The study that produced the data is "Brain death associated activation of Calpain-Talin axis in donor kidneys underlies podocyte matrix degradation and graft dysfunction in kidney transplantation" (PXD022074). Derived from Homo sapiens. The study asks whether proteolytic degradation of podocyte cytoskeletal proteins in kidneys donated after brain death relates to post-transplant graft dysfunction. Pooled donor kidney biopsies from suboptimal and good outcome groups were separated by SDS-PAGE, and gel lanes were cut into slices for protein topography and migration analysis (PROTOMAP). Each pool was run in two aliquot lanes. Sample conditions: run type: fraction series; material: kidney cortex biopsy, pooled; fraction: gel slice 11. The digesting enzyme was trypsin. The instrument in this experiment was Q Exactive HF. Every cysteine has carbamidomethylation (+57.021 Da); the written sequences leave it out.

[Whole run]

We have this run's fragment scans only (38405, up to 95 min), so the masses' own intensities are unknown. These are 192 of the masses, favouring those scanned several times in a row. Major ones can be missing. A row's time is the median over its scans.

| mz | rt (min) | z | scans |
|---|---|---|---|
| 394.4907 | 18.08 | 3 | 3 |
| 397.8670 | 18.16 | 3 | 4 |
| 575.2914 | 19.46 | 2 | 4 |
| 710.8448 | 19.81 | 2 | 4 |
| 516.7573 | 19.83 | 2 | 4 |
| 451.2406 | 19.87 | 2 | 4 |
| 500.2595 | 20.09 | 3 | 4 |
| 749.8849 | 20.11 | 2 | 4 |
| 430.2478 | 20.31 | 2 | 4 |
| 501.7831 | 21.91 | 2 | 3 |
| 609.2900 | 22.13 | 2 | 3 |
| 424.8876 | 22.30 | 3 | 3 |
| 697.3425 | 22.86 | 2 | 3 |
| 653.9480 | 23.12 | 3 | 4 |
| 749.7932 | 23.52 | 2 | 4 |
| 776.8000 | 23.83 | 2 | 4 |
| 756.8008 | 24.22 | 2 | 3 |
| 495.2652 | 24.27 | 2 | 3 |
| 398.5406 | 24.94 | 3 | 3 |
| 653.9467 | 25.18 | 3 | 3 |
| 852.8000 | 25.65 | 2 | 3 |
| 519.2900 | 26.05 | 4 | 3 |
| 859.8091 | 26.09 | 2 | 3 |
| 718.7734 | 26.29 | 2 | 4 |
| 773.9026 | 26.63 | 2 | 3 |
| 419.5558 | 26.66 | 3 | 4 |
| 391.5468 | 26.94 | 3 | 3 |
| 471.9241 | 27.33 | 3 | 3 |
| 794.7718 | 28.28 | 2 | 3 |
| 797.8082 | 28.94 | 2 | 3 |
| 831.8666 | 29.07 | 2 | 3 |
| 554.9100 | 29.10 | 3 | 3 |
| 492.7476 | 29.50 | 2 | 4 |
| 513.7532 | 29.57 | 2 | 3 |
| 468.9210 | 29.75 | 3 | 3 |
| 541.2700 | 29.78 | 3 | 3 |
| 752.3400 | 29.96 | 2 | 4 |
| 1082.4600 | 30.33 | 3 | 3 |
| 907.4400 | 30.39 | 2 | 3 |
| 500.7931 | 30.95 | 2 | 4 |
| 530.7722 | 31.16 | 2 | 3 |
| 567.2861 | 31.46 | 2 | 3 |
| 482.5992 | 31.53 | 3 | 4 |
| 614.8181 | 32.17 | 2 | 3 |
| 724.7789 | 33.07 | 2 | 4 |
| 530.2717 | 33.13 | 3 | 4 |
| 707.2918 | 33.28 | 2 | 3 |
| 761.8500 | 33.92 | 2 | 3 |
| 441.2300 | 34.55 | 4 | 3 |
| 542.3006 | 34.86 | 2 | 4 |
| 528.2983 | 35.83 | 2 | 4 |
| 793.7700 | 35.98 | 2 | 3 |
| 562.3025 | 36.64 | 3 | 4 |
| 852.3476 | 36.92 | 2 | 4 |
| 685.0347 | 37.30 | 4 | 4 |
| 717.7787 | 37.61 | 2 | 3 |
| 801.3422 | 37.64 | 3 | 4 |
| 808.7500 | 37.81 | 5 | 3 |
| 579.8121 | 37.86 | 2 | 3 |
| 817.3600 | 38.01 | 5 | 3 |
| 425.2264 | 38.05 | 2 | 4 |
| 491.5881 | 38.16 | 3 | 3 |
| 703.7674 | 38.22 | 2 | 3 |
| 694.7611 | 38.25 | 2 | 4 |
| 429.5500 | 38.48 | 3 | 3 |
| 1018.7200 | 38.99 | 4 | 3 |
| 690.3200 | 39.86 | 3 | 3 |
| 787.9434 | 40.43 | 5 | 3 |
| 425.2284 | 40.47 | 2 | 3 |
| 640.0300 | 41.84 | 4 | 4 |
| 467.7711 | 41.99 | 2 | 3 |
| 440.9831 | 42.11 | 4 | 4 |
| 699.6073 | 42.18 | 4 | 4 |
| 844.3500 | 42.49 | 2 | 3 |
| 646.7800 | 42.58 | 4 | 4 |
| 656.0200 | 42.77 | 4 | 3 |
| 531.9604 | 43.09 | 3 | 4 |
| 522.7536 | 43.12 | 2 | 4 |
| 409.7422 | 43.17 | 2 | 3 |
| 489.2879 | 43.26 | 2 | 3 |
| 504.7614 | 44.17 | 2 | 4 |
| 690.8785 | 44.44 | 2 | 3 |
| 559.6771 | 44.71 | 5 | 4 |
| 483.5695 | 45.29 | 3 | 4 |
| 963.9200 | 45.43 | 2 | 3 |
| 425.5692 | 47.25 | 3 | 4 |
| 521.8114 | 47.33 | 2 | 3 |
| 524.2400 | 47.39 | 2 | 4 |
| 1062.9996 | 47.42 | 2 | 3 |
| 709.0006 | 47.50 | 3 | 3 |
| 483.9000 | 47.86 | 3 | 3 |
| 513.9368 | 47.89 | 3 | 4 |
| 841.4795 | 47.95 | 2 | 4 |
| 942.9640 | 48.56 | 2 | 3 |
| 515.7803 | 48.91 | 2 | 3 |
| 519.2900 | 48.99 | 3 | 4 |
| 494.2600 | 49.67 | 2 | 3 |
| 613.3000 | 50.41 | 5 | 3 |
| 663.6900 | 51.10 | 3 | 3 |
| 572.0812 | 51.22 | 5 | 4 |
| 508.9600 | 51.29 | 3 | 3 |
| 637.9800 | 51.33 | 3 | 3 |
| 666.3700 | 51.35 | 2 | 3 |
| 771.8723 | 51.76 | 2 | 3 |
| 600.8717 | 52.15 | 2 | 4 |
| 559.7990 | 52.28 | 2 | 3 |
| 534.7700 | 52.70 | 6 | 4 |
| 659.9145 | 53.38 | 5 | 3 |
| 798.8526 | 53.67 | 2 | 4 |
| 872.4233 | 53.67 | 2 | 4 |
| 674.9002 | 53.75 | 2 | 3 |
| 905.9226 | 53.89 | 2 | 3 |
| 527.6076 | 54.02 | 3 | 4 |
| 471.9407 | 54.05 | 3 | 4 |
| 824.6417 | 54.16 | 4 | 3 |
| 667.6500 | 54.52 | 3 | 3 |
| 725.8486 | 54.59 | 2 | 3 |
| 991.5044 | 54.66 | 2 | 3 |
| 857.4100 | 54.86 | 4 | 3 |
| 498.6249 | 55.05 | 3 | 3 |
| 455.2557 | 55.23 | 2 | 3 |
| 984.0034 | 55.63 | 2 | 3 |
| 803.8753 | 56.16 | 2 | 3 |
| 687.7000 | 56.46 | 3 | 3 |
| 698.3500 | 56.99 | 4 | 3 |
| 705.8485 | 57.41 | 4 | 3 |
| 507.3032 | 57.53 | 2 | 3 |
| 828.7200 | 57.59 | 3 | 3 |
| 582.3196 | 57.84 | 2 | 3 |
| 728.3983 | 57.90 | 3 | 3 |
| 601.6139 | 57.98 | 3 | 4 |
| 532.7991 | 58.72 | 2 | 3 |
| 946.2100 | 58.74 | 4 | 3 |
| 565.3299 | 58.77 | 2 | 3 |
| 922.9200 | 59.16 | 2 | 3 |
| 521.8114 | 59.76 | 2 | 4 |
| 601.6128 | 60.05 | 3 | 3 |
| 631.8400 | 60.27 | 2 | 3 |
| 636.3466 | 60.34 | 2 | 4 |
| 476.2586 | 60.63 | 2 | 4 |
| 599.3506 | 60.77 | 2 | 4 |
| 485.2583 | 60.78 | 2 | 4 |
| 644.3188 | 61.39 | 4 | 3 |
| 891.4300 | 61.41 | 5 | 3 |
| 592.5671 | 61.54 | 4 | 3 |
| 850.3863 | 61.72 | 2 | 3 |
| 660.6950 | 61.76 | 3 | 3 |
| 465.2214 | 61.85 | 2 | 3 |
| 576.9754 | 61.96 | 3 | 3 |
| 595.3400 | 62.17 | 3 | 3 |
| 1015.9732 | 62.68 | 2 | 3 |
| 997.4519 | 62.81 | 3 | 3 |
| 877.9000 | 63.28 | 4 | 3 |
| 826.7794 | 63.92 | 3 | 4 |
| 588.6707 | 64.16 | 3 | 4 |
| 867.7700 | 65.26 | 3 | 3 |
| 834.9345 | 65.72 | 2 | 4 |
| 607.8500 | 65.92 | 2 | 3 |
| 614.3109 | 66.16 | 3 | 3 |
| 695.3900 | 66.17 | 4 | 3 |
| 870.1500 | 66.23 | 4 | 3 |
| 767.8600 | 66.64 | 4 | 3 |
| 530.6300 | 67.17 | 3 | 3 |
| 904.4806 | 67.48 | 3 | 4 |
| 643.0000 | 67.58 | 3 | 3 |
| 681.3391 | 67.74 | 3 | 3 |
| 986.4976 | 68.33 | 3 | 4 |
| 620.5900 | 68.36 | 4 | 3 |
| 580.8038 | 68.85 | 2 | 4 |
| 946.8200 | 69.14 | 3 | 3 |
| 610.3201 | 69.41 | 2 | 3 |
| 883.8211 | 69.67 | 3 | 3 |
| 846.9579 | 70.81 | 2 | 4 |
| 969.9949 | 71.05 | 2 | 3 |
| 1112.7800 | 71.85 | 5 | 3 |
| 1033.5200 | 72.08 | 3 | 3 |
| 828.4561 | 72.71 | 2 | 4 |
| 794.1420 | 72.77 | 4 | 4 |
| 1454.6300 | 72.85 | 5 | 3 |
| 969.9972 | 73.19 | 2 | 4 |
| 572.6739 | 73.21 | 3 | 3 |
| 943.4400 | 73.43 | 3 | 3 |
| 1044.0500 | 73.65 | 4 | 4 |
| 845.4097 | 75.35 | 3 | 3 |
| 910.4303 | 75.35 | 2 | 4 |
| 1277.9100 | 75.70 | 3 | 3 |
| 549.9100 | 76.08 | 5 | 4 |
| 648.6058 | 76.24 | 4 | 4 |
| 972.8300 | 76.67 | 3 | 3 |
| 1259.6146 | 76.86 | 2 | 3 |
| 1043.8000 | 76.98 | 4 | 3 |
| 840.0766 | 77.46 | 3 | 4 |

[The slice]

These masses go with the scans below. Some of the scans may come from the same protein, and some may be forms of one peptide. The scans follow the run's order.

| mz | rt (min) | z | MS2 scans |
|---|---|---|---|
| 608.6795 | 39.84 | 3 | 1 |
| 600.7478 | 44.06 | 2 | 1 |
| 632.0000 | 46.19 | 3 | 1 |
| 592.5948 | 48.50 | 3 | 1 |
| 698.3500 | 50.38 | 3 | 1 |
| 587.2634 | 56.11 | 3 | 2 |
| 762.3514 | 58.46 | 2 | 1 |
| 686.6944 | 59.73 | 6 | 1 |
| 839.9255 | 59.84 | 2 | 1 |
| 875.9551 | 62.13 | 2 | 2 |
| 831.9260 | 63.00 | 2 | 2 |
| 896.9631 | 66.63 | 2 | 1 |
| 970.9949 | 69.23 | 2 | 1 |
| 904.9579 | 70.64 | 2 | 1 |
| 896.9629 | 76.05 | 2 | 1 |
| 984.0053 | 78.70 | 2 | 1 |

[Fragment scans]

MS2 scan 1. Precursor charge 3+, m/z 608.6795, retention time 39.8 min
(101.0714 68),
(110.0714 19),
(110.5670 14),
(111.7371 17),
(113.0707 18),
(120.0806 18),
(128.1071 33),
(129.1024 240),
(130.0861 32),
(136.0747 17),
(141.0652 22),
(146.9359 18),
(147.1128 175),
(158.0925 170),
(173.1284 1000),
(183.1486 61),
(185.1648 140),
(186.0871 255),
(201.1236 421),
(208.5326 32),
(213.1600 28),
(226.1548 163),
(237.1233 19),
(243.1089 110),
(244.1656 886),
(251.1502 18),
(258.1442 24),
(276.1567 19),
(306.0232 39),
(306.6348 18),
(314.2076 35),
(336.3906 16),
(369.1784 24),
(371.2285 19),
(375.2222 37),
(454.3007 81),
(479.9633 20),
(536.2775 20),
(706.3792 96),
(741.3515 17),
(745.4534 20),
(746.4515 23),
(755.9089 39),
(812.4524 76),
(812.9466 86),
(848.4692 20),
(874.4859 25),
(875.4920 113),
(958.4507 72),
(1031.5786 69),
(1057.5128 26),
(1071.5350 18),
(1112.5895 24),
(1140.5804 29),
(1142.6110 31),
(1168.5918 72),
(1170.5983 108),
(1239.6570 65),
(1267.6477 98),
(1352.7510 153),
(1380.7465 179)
Identified fragments:
  101.0714 immonium Q
  129.1024 y1-H2O
  130.0861 y1-NH3
  147.1128 y1
  173.1284 a2
  185.1648 int VI-CO
  201.1236 b2
  213.1600 int VI
  226.1548 y2-H2O
  244.1656 y2
  314.2076 b3
  454.3007 y4
  706.3792 y12^2
  755.9089 y13^2
  812.4524 y14^2
  812.9466 y14^2 M+1
  1142.6110 a10
  1170.5983 b10
Best candidate: TVIVTQEQRDTVPIPK (high, 90%)
Source protein: Phosphoenolpyruvate carboxykinase, cytosolic [GTP] (PCK1, P35558)

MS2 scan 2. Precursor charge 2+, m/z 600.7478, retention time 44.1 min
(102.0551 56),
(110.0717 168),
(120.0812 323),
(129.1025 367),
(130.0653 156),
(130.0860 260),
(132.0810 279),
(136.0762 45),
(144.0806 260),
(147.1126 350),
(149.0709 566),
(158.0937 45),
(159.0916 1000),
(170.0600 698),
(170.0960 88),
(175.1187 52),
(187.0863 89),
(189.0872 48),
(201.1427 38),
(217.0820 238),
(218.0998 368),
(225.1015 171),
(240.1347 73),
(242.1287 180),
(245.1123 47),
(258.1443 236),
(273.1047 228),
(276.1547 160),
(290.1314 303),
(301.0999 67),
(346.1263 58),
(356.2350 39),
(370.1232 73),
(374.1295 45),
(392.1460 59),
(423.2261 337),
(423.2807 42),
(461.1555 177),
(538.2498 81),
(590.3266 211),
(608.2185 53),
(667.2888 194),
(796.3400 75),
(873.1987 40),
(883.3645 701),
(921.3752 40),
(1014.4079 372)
Identified fragments:
  102.0551 immonium E
  120.0812 immonium F
  129.1025 y1-H2O
  130.0860 y1-NH3
  147.1126 y1
  159.0916 immonium W
  189.0872 int SE-CO
  217.0820 int SE
  258.1443 y2-H2O
  276.1547 y2
  290.1314 a2
  346.1263 int SEE
  392.1460 int EDF
  423.2261 y3
  538.2498 y4
  667.2888 y5
  796.3400 y6
  883.3645 y7
  1014.4079 y8
Best candidate: WMSEEDFEK (very high, 99%)
Source protein: Phosphoenolpyruvate carboxykinase, cytosolic [GTP] (PCK1, P35558)

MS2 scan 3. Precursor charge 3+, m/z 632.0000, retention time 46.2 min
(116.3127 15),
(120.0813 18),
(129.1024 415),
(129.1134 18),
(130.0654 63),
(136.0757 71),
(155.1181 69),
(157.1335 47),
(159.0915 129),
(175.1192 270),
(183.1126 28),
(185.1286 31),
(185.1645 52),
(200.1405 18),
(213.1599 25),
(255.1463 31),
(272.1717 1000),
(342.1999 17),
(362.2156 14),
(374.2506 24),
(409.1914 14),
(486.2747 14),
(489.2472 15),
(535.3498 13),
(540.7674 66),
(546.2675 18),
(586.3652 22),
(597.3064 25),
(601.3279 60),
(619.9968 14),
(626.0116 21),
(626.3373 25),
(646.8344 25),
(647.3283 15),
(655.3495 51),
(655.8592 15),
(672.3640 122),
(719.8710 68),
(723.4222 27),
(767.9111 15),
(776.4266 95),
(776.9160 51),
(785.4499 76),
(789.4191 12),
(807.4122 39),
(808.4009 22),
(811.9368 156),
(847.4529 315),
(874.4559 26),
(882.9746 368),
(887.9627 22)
Identified fragments:
  129.1134 immonium R
  136.0757 immonium Y
  157.1335 int LA-CO
  159.0915 immonium W
  175.1192 y1
  185.1286 int LA
  255.1463 y2-NH3
  272.1717 y2
  486.2747 y8^2
  601.3279 y5
  646.8344 b10^2
  655.3495 y6-NH3
  672.3640 y6
  785.4499 y7
Best candidate: LKKYDNCWLALTDPR with an M+1 precursor (moderate, 80%)
Source protein: Phosphoenolpyruvate carboxykinase, cytosolic [GTP] (PCK1, P35558), if the peptide is right

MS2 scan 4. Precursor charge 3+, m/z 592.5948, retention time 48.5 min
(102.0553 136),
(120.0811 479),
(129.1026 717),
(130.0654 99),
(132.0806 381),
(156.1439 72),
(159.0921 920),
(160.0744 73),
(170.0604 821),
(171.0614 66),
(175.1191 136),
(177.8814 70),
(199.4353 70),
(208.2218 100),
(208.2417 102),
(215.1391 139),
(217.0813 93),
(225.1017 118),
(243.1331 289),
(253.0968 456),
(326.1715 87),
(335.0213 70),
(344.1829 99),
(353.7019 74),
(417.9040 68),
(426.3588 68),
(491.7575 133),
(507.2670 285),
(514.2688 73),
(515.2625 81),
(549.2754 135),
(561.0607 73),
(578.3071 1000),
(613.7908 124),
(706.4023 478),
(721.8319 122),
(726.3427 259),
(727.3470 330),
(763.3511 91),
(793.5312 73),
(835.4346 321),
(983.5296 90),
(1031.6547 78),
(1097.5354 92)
Identified fragments:
  102.0553 immonium E
  120.0811 immonium F
  159.0921 immonium W
  175.1191 y1
  217.0813 int SE
  353.7019 y6^2
  491.7575 y8^2
  507.2670 y4
  549.2754 y9^2
  578.3071 y5
  613.7908 y10^2
  706.4023 y6
  721.8319 y12^2
  835.4346 y7
  1097.5354 y9
Best candidate: WM[+15.9949]SEEDFEKAFNAR (very high, 99%)
Source protein: Phosphoenolpyruvate carboxykinase, cytosolic [GTP] (PCK1, P35558)

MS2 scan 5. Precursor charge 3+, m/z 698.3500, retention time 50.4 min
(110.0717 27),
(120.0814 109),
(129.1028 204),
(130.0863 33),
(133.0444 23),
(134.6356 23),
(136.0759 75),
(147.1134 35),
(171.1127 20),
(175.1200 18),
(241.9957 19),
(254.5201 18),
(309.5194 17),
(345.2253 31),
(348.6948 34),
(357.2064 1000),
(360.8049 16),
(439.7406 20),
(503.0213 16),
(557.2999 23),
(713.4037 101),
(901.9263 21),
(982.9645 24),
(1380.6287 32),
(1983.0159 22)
Identified fragments:
  133.0444 immonium C(cam)
  136.0759 immonium Y
  171.1127 int VA
  175.1200 y1
  345.2253 y3
  348.6948 y6-NH3^2
  357.2064 y6^2
  557.2999 y10^2
  713.4037 y6
  982.9645 y16^2
  1380.6287 b11
Best candidate: KYDNCWLALTDPRDVAR (high, 90%)
Source protein: Phosphoenolpyruvate carboxykinase, cytosolic [GTP] (PCK1, P35558)

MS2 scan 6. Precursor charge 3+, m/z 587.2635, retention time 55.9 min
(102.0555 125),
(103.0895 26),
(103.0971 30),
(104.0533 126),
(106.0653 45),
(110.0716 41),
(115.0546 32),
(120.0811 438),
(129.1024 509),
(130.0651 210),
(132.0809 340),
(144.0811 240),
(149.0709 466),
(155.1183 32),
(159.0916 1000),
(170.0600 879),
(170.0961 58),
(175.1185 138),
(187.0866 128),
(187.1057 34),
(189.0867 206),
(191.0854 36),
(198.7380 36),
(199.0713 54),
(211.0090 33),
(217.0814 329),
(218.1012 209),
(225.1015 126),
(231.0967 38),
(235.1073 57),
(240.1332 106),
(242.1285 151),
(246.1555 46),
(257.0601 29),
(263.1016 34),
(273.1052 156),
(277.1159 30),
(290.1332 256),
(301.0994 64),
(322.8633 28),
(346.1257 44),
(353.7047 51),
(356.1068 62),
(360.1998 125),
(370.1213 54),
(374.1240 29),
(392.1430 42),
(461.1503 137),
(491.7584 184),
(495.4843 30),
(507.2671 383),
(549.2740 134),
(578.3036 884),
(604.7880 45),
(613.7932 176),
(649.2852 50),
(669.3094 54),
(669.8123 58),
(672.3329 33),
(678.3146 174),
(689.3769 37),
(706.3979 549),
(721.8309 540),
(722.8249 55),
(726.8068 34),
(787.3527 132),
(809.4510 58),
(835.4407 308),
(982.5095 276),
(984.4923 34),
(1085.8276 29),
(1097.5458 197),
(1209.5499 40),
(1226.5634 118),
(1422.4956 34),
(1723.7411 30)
Compared with scan 4, this peptide measures about 15.99 Da lighter. Shared peaks include scan 4's y6, y6^2, y7, y8^2, y9, y9^2, y10^2 and y12^2.
Identified fragments:
  102.0555 immonium E
  104.0533 immonium M
  120.0811 immonium F
  159.0916 immonium W
  175.1185 y1
  189.0867 int SE-CO
  199.0713 int SE-H2O
  217.0814 int SE
  235.1073 int DF-CO
  246.1555 y2
  263.1016 int DF
  277.1159 int FE
  290.1332 a2
  346.1257 int SEE
  353.7047 y6^2
  360.1998 y3
  392.1430 int EDF
  461.1503 int SEED
  491.7584 y8^2
  507.2671 y4
  549.2740 y9^2
  578.3036 y5
  604.7880 y10-H2O^2
  613.7932 y10^2
  669.3094 y11-H2O^2
  669.8123 y11-H2O^2 M+1
  678.3146 y11^2
  689.3769 y6-NH3
  706.3979 y6
  721.8309 y12^2
  787.3527 y13^2
  835.4407 y7
  982.5095 y8
  1097.5458 y9
  1209.5499 y10-NH3
Best candidate: WMSEEDFEKAFNAR (very high, 99%)
Source protein: Phosphoenolpyruvate carboxykinase, cytosolic [GTP] (PCK1, P35558)

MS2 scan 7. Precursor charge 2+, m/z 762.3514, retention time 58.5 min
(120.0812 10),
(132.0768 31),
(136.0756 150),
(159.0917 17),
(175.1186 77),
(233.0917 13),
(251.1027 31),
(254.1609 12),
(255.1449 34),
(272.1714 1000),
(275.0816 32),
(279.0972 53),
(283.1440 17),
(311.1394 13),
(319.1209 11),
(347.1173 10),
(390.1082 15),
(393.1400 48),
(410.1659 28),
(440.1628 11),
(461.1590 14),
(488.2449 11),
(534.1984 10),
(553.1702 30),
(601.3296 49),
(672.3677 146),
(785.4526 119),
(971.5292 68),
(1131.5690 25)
Identified fragments:
  136.0756 immonium Y
  159.0917 immonium W
  175.1186 y1
  251.1027 a2
  254.1609 y2-H2O
  255.1449 y2-NH3
  272.1714 y2
  275.0816 int NC
  279.0972 b2
  319.1209 int CW-CO
  347.1173 int CW
  390.1082 int DNC
  393.1400 b3
  461.1590 int NCW
  488.2449 y4
  553.1702 b4
  601.3296 y5
  672.3677 y6
  785.4526 y7
  971.5292 y8
  1131.5690 y9
Best candidate: YDNCWLALTDPR (very high, 99%)
Source protein: Phosphoenolpyruvate carboxykinase, cytosolic [GTP] (PCK1, P35558)

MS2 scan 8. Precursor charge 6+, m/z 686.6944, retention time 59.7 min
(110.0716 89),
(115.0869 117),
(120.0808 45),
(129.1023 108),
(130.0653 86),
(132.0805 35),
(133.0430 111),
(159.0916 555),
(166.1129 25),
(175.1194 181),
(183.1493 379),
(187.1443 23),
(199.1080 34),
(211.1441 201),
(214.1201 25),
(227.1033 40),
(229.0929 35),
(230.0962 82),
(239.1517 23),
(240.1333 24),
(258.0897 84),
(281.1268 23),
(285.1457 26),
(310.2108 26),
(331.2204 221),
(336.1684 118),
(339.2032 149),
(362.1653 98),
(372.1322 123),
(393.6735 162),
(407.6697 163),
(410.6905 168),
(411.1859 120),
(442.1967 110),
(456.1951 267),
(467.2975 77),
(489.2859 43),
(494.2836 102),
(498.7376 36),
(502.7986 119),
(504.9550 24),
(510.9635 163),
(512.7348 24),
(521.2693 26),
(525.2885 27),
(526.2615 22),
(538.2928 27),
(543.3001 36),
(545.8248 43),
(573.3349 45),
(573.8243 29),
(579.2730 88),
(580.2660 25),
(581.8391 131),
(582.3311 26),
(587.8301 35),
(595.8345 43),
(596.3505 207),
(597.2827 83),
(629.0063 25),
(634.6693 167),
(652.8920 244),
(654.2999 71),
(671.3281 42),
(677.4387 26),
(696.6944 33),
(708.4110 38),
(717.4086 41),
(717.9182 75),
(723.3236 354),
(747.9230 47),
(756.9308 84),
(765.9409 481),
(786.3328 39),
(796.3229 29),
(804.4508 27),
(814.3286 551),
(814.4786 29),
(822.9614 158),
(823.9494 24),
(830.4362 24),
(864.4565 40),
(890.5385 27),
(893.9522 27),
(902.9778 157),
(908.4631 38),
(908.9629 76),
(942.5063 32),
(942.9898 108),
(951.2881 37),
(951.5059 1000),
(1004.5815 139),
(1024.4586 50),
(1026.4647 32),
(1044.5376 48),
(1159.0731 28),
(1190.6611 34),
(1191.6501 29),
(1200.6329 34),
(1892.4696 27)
Identified fragments:
  110.0716 immonium H
  133.0430 a1
  159.0916 immonium W
  166.1129 y2^2
  175.1194 y1
  183.1493 int PL-CO
  199.1080 int PE-CO
  211.1441 int PL
  214.1201 int VN
  227.1033 int PE
  229.0929 int NN
  230.0962 int CP-CO
  258.0897 int CP
  310.2108 int PLV
  331.2204 y2
  339.2032 int PLQ
  372.1322 int PCN
  407.6697 b7^2
  411.1859 b3
  456.1951 b8^2
  467.2975 int PLQK
  489.2859 y8^2
  510.9635 y13^3
  512.7348 b9^2
  525.2885 y4-H2O
  543.3001 y4
  545.8248 y9^2
  579.2730 b5-H2O
  587.8301 y10-NH3^2
  596.3505 y10^2
  597.2827 b5
  634.6693 y16^3
  652.8920 y11^2
  654.2999 b6
  696.6944 y17^3
  708.4110 y12-H2O^2
  717.4086 y12^2
  756.9308 y13-H2O^2
  765.9409 y13^2
  786.3328 a7
  796.3229 b7-H2O
  814.3286 b7
  822.9614 y14^2
  902.9778 y15^2
  942.5063 y16-H2O^2
  942.9898 y16-NH3^2
  951.5059 y16^2
  1024.4586 b9
  1044.5376 y17^2
Best candidate: CLHSVGCPLPLQKPLVNNWPCNPELTLIAHLPDRR (very high, 99%)
Source protein: Phosphoenolpyruvate carboxykinase, cytosolic [GTP] (PCK1, P35558)

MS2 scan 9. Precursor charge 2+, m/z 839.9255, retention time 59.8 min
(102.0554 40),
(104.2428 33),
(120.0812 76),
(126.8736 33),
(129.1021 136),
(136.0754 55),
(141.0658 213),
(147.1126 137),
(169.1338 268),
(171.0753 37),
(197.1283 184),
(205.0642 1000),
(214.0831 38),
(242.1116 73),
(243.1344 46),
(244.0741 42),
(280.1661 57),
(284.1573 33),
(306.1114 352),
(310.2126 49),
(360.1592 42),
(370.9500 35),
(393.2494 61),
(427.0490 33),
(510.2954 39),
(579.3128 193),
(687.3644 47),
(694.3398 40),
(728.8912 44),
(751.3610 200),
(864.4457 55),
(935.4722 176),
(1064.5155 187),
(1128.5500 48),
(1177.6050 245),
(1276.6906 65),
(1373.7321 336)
Identified fragments: none made
Best candidate: unidentified

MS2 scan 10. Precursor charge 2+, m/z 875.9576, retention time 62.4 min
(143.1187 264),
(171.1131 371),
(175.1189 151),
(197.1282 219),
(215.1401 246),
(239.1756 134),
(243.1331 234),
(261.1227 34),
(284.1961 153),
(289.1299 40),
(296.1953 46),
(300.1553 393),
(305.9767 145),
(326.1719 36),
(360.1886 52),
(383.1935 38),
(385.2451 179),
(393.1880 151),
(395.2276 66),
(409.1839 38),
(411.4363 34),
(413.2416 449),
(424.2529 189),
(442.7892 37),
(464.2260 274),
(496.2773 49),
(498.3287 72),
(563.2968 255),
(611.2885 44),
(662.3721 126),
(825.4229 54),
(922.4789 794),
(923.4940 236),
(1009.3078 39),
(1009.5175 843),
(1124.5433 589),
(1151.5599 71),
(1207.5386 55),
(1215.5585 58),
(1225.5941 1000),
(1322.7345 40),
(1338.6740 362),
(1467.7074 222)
Identified fragments:
  143.1187 a2
  171.1131 b2
  175.1189 y1
  197.1282 int LT-H2O
  215.1401 int LT
  243.1331 int IE
  261.1227 int PY
  284.1961 b3
  289.1299 y2-NH3
  300.1553 int GIE
  360.1886 int PYV
  385.2451 a4
  393.1880 y3
  395.2276 b4-H2O
  413.2416 b4
  464.2260 y4
  563.2968 y5
  662.3721 y6
  825.4229 y7
  922.4789 y8
  1009.5175 y9
  1124.5433 y10
  1225.5941 y11
  1338.6740 y12
  1467.7074 y13
Best candidate: IGIELTDSPYVVASMR (very high, 99%)
Source protein: Phosphoenolpyruvate carboxykinase, cytosolic [GTP] (PCK1, P35558)

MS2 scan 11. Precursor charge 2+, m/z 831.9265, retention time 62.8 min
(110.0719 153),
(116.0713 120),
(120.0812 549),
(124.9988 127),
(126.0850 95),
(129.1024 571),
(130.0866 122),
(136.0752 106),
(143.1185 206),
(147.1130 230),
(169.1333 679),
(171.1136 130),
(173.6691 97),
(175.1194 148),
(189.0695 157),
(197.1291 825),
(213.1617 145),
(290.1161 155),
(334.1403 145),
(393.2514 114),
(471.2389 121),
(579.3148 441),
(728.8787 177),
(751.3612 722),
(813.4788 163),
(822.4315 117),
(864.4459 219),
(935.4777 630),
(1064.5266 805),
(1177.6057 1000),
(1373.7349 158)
Identified fragments: none made
Best candidate: unassigned

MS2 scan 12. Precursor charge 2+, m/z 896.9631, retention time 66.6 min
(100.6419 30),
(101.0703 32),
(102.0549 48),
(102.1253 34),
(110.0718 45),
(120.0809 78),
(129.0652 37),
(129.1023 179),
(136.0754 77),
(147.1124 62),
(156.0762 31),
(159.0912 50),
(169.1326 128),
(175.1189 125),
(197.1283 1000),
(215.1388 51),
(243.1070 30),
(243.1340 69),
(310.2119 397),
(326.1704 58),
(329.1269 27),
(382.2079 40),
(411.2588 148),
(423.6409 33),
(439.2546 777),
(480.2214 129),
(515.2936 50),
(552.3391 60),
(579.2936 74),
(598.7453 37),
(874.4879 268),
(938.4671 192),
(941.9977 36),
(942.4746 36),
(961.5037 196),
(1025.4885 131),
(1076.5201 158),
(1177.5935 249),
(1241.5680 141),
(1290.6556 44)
Identified fragments:
  102.0549 immonium E
  136.0754 immonium Y
  169.1326 a2
  175.1189 y1
  197.1283 b2
  215.1388 int LT
  243.1340 int IE
  310.2119 b3
  411.2588 a4
  439.2546 b4
  480.2214 y4
  515.2936 y5-CH4SO
  552.3391 b5
  579.2936 y5
  938.4671 y8
  961.5037 y9-CH4SO
  1241.5680 y11
Best candidate: [+26.0157]-IGIELTDSPYVVASM[+15.9949]R (high, 90%)
Source protein: Phosphoenolpyruvate carboxykinase, cytosolic [GTP] (PCK1, P35558)

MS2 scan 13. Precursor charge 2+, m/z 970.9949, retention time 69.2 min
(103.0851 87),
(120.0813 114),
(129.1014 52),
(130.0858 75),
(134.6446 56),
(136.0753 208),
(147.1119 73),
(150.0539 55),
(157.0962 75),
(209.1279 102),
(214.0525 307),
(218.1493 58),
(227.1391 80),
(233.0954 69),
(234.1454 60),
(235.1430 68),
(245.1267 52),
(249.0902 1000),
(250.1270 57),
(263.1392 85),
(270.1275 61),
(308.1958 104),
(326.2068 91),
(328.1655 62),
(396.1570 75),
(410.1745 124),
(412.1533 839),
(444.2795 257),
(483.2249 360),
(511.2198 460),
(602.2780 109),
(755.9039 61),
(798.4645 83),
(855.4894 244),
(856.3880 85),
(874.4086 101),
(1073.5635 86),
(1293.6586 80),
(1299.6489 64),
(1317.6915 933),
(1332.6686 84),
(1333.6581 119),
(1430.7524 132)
Identified fragments:
  120.0813 immonium F
  129.1014 y1-H2O
  130.0858 y1-NH3
  136.0753 immonium Y
  147.1119 y1
  234.1454 y2
  235.1430 int YV-CO
  245.1267 int PF
  249.0902 b2
  263.1392 int YV
  410.1745 int M[+15.9949]YV
  412.1533 b3
  444.2795 y4
  483.2249 a4
  511.2198 b4
  798.4645 y8
  855.4894 y9
  1073.5635 y11
  1317.6915 y13
  1430.7524 y14
Best candidate: TM[+15.9949]YVIPFSMGPLGSPLSK (very high, 99%)
Source protein: Phosphoenolpyruvate carboxykinase, cytosolic [GTP] (PCK1, P35558)

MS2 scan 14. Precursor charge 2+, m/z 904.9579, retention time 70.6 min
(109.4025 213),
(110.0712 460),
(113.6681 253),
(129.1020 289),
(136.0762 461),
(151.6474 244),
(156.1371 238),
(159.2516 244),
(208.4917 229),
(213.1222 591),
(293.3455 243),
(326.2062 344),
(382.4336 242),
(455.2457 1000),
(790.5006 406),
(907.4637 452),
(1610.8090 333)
Identified fragments: none made
Best candidate: unassigned

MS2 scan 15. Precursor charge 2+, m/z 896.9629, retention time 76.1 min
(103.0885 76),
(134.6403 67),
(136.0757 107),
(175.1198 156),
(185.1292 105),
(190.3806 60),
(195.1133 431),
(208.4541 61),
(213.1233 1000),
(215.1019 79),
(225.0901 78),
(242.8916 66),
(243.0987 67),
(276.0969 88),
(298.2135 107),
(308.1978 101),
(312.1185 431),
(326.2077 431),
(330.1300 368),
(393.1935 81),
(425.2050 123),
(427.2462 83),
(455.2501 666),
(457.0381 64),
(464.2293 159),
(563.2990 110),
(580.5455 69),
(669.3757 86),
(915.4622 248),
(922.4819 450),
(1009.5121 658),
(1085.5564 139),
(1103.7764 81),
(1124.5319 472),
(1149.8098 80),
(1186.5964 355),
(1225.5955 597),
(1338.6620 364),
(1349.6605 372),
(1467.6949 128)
Against scan 10, this peptide measures about 42.01 Da heavier. Recurring here: that scan's y4, y5, y8, y9, y10, y11, y12 and y13. Shifted by that mass: scan 10's b2 to 213.1233, b3 to 326.2077, b4 to 455.2501.
Identified fragments:
  136.0757 immonium Y
  175.1198 y1
  185.1292 a2
  195.1133 b2-H2O
  213.1233 b2
  298.2135 a3
  308.1978 b3-H2O
  326.2077 b3
  393.1935 y3
  455.2501 b4
  464.2293 y4
  563.2990 y5
  669.3757 b6
  922.4819 y8
  1009.5121 y9
  1124.5319 y10
  1225.5955 y11
  1338.6620 y12
  1467.6949 y13
Best candidate: [+42.0106]-IGIELTDSPYVVASMR (high, 85%)
Source protein: Phosphoenolpyruvate carboxykinase, cytosolic [GTP] (PCK1, P35558)

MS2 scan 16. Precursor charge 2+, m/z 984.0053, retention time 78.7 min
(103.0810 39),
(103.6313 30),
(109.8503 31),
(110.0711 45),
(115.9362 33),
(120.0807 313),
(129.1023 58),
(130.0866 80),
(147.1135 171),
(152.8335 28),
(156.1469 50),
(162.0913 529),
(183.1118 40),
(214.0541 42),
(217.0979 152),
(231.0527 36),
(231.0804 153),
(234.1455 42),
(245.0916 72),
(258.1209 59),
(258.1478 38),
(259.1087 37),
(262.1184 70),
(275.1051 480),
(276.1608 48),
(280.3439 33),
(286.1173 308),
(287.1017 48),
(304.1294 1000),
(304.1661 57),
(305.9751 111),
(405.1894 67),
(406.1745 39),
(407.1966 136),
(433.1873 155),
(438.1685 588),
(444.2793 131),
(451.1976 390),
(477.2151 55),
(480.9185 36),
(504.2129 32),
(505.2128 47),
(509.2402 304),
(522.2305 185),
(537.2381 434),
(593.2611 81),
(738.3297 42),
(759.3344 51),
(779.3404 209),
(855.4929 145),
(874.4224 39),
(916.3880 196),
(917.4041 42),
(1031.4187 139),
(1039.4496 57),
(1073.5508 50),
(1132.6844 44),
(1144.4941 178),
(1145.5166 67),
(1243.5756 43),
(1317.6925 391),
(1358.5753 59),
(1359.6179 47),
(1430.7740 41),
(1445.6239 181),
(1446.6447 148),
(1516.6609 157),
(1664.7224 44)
Against scan 13, this peptide measures about 26.02 Da heavier. Shared peaks include that scan's y1, y2, y4, y9, y11, y13 and y14. Moved by the same mass: scan 13's b2 to 275.1051, b3 to 438.1685, b4 to 537.2381.
Identified fragments:
  120.0807 immonium F
  129.1023 y1-H2O
  130.0866 y1-NH3
  147.1135 y1
  234.1455 y2
  275.1051 b2
  438.1685 b3
  444.2793 y4
  509.2402 a4
  537.2381 b4
  855.4929 y9
  1073.5508 y11
  1317.6925 y13
  1430.7740 y14
Best candidate: [+42.0106]-TMYVIPFSMGPLGSPLSK (high, 90%)
Source protein: Phosphoenolpyruvate carboxykinase, cytosolic [GTP] (PCK1, P35558)

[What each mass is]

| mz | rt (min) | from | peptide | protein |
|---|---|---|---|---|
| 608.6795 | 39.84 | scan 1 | TVIVTQEQRDTVPIPK | PCK1 |
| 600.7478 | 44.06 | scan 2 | WMSEEDFEK | PCK1 |
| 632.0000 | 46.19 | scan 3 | LKKYDNCWLALTDPR with an M+1 precursor (uncertain) | PCK1, if the peptide is right |
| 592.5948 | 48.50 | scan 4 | WM[+15.9949]SEEDFEKAFNAR | PCK1 |
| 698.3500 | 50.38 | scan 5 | KYDNCWLALTDPRDVAR | PCK1 |
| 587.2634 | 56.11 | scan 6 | WMSEEDFEKAFNAR | PCK1 |
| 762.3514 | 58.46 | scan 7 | YDNCWLALTDPR | PCK1 |
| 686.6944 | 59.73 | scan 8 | CLHSVGCPLPLQKPLVNNWPCNPELTLIAHLPDRR | PCK1 |
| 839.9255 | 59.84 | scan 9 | unassigned | - |
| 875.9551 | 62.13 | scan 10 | IGIELTDSPYVVASMR | PCK1 |
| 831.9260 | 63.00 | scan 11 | unassigned | - |
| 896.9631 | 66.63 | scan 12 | [+26.0157]-IGIELTDSPYVVASM[+15.9949]R | PCK1 |
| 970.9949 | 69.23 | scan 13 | TM[+15.9949]YVIPFSMGPLGSPLSK | PCK1 |
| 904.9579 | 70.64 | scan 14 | unassigned | - |
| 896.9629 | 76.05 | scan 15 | [+42.0106]-IGIELTDSPYVVASMR | PCK1 |
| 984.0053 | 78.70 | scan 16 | [+42.0106]-TMYVIPFSMGPLGSPLSK | PCK1 |

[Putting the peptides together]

- Scans 1, 2, 4, 5, 6, 7, 8, 10, 12, 13, 15 and 16: 8 peptides of Phosphoenolpyruvate carboxykinase, cytosolic [GTP] (PCK1, P35558). These scans cover residues 71-87, 92-107, 116-129, 138-171 and 192-226 of its 622 residues. Scan 3 may belong here too.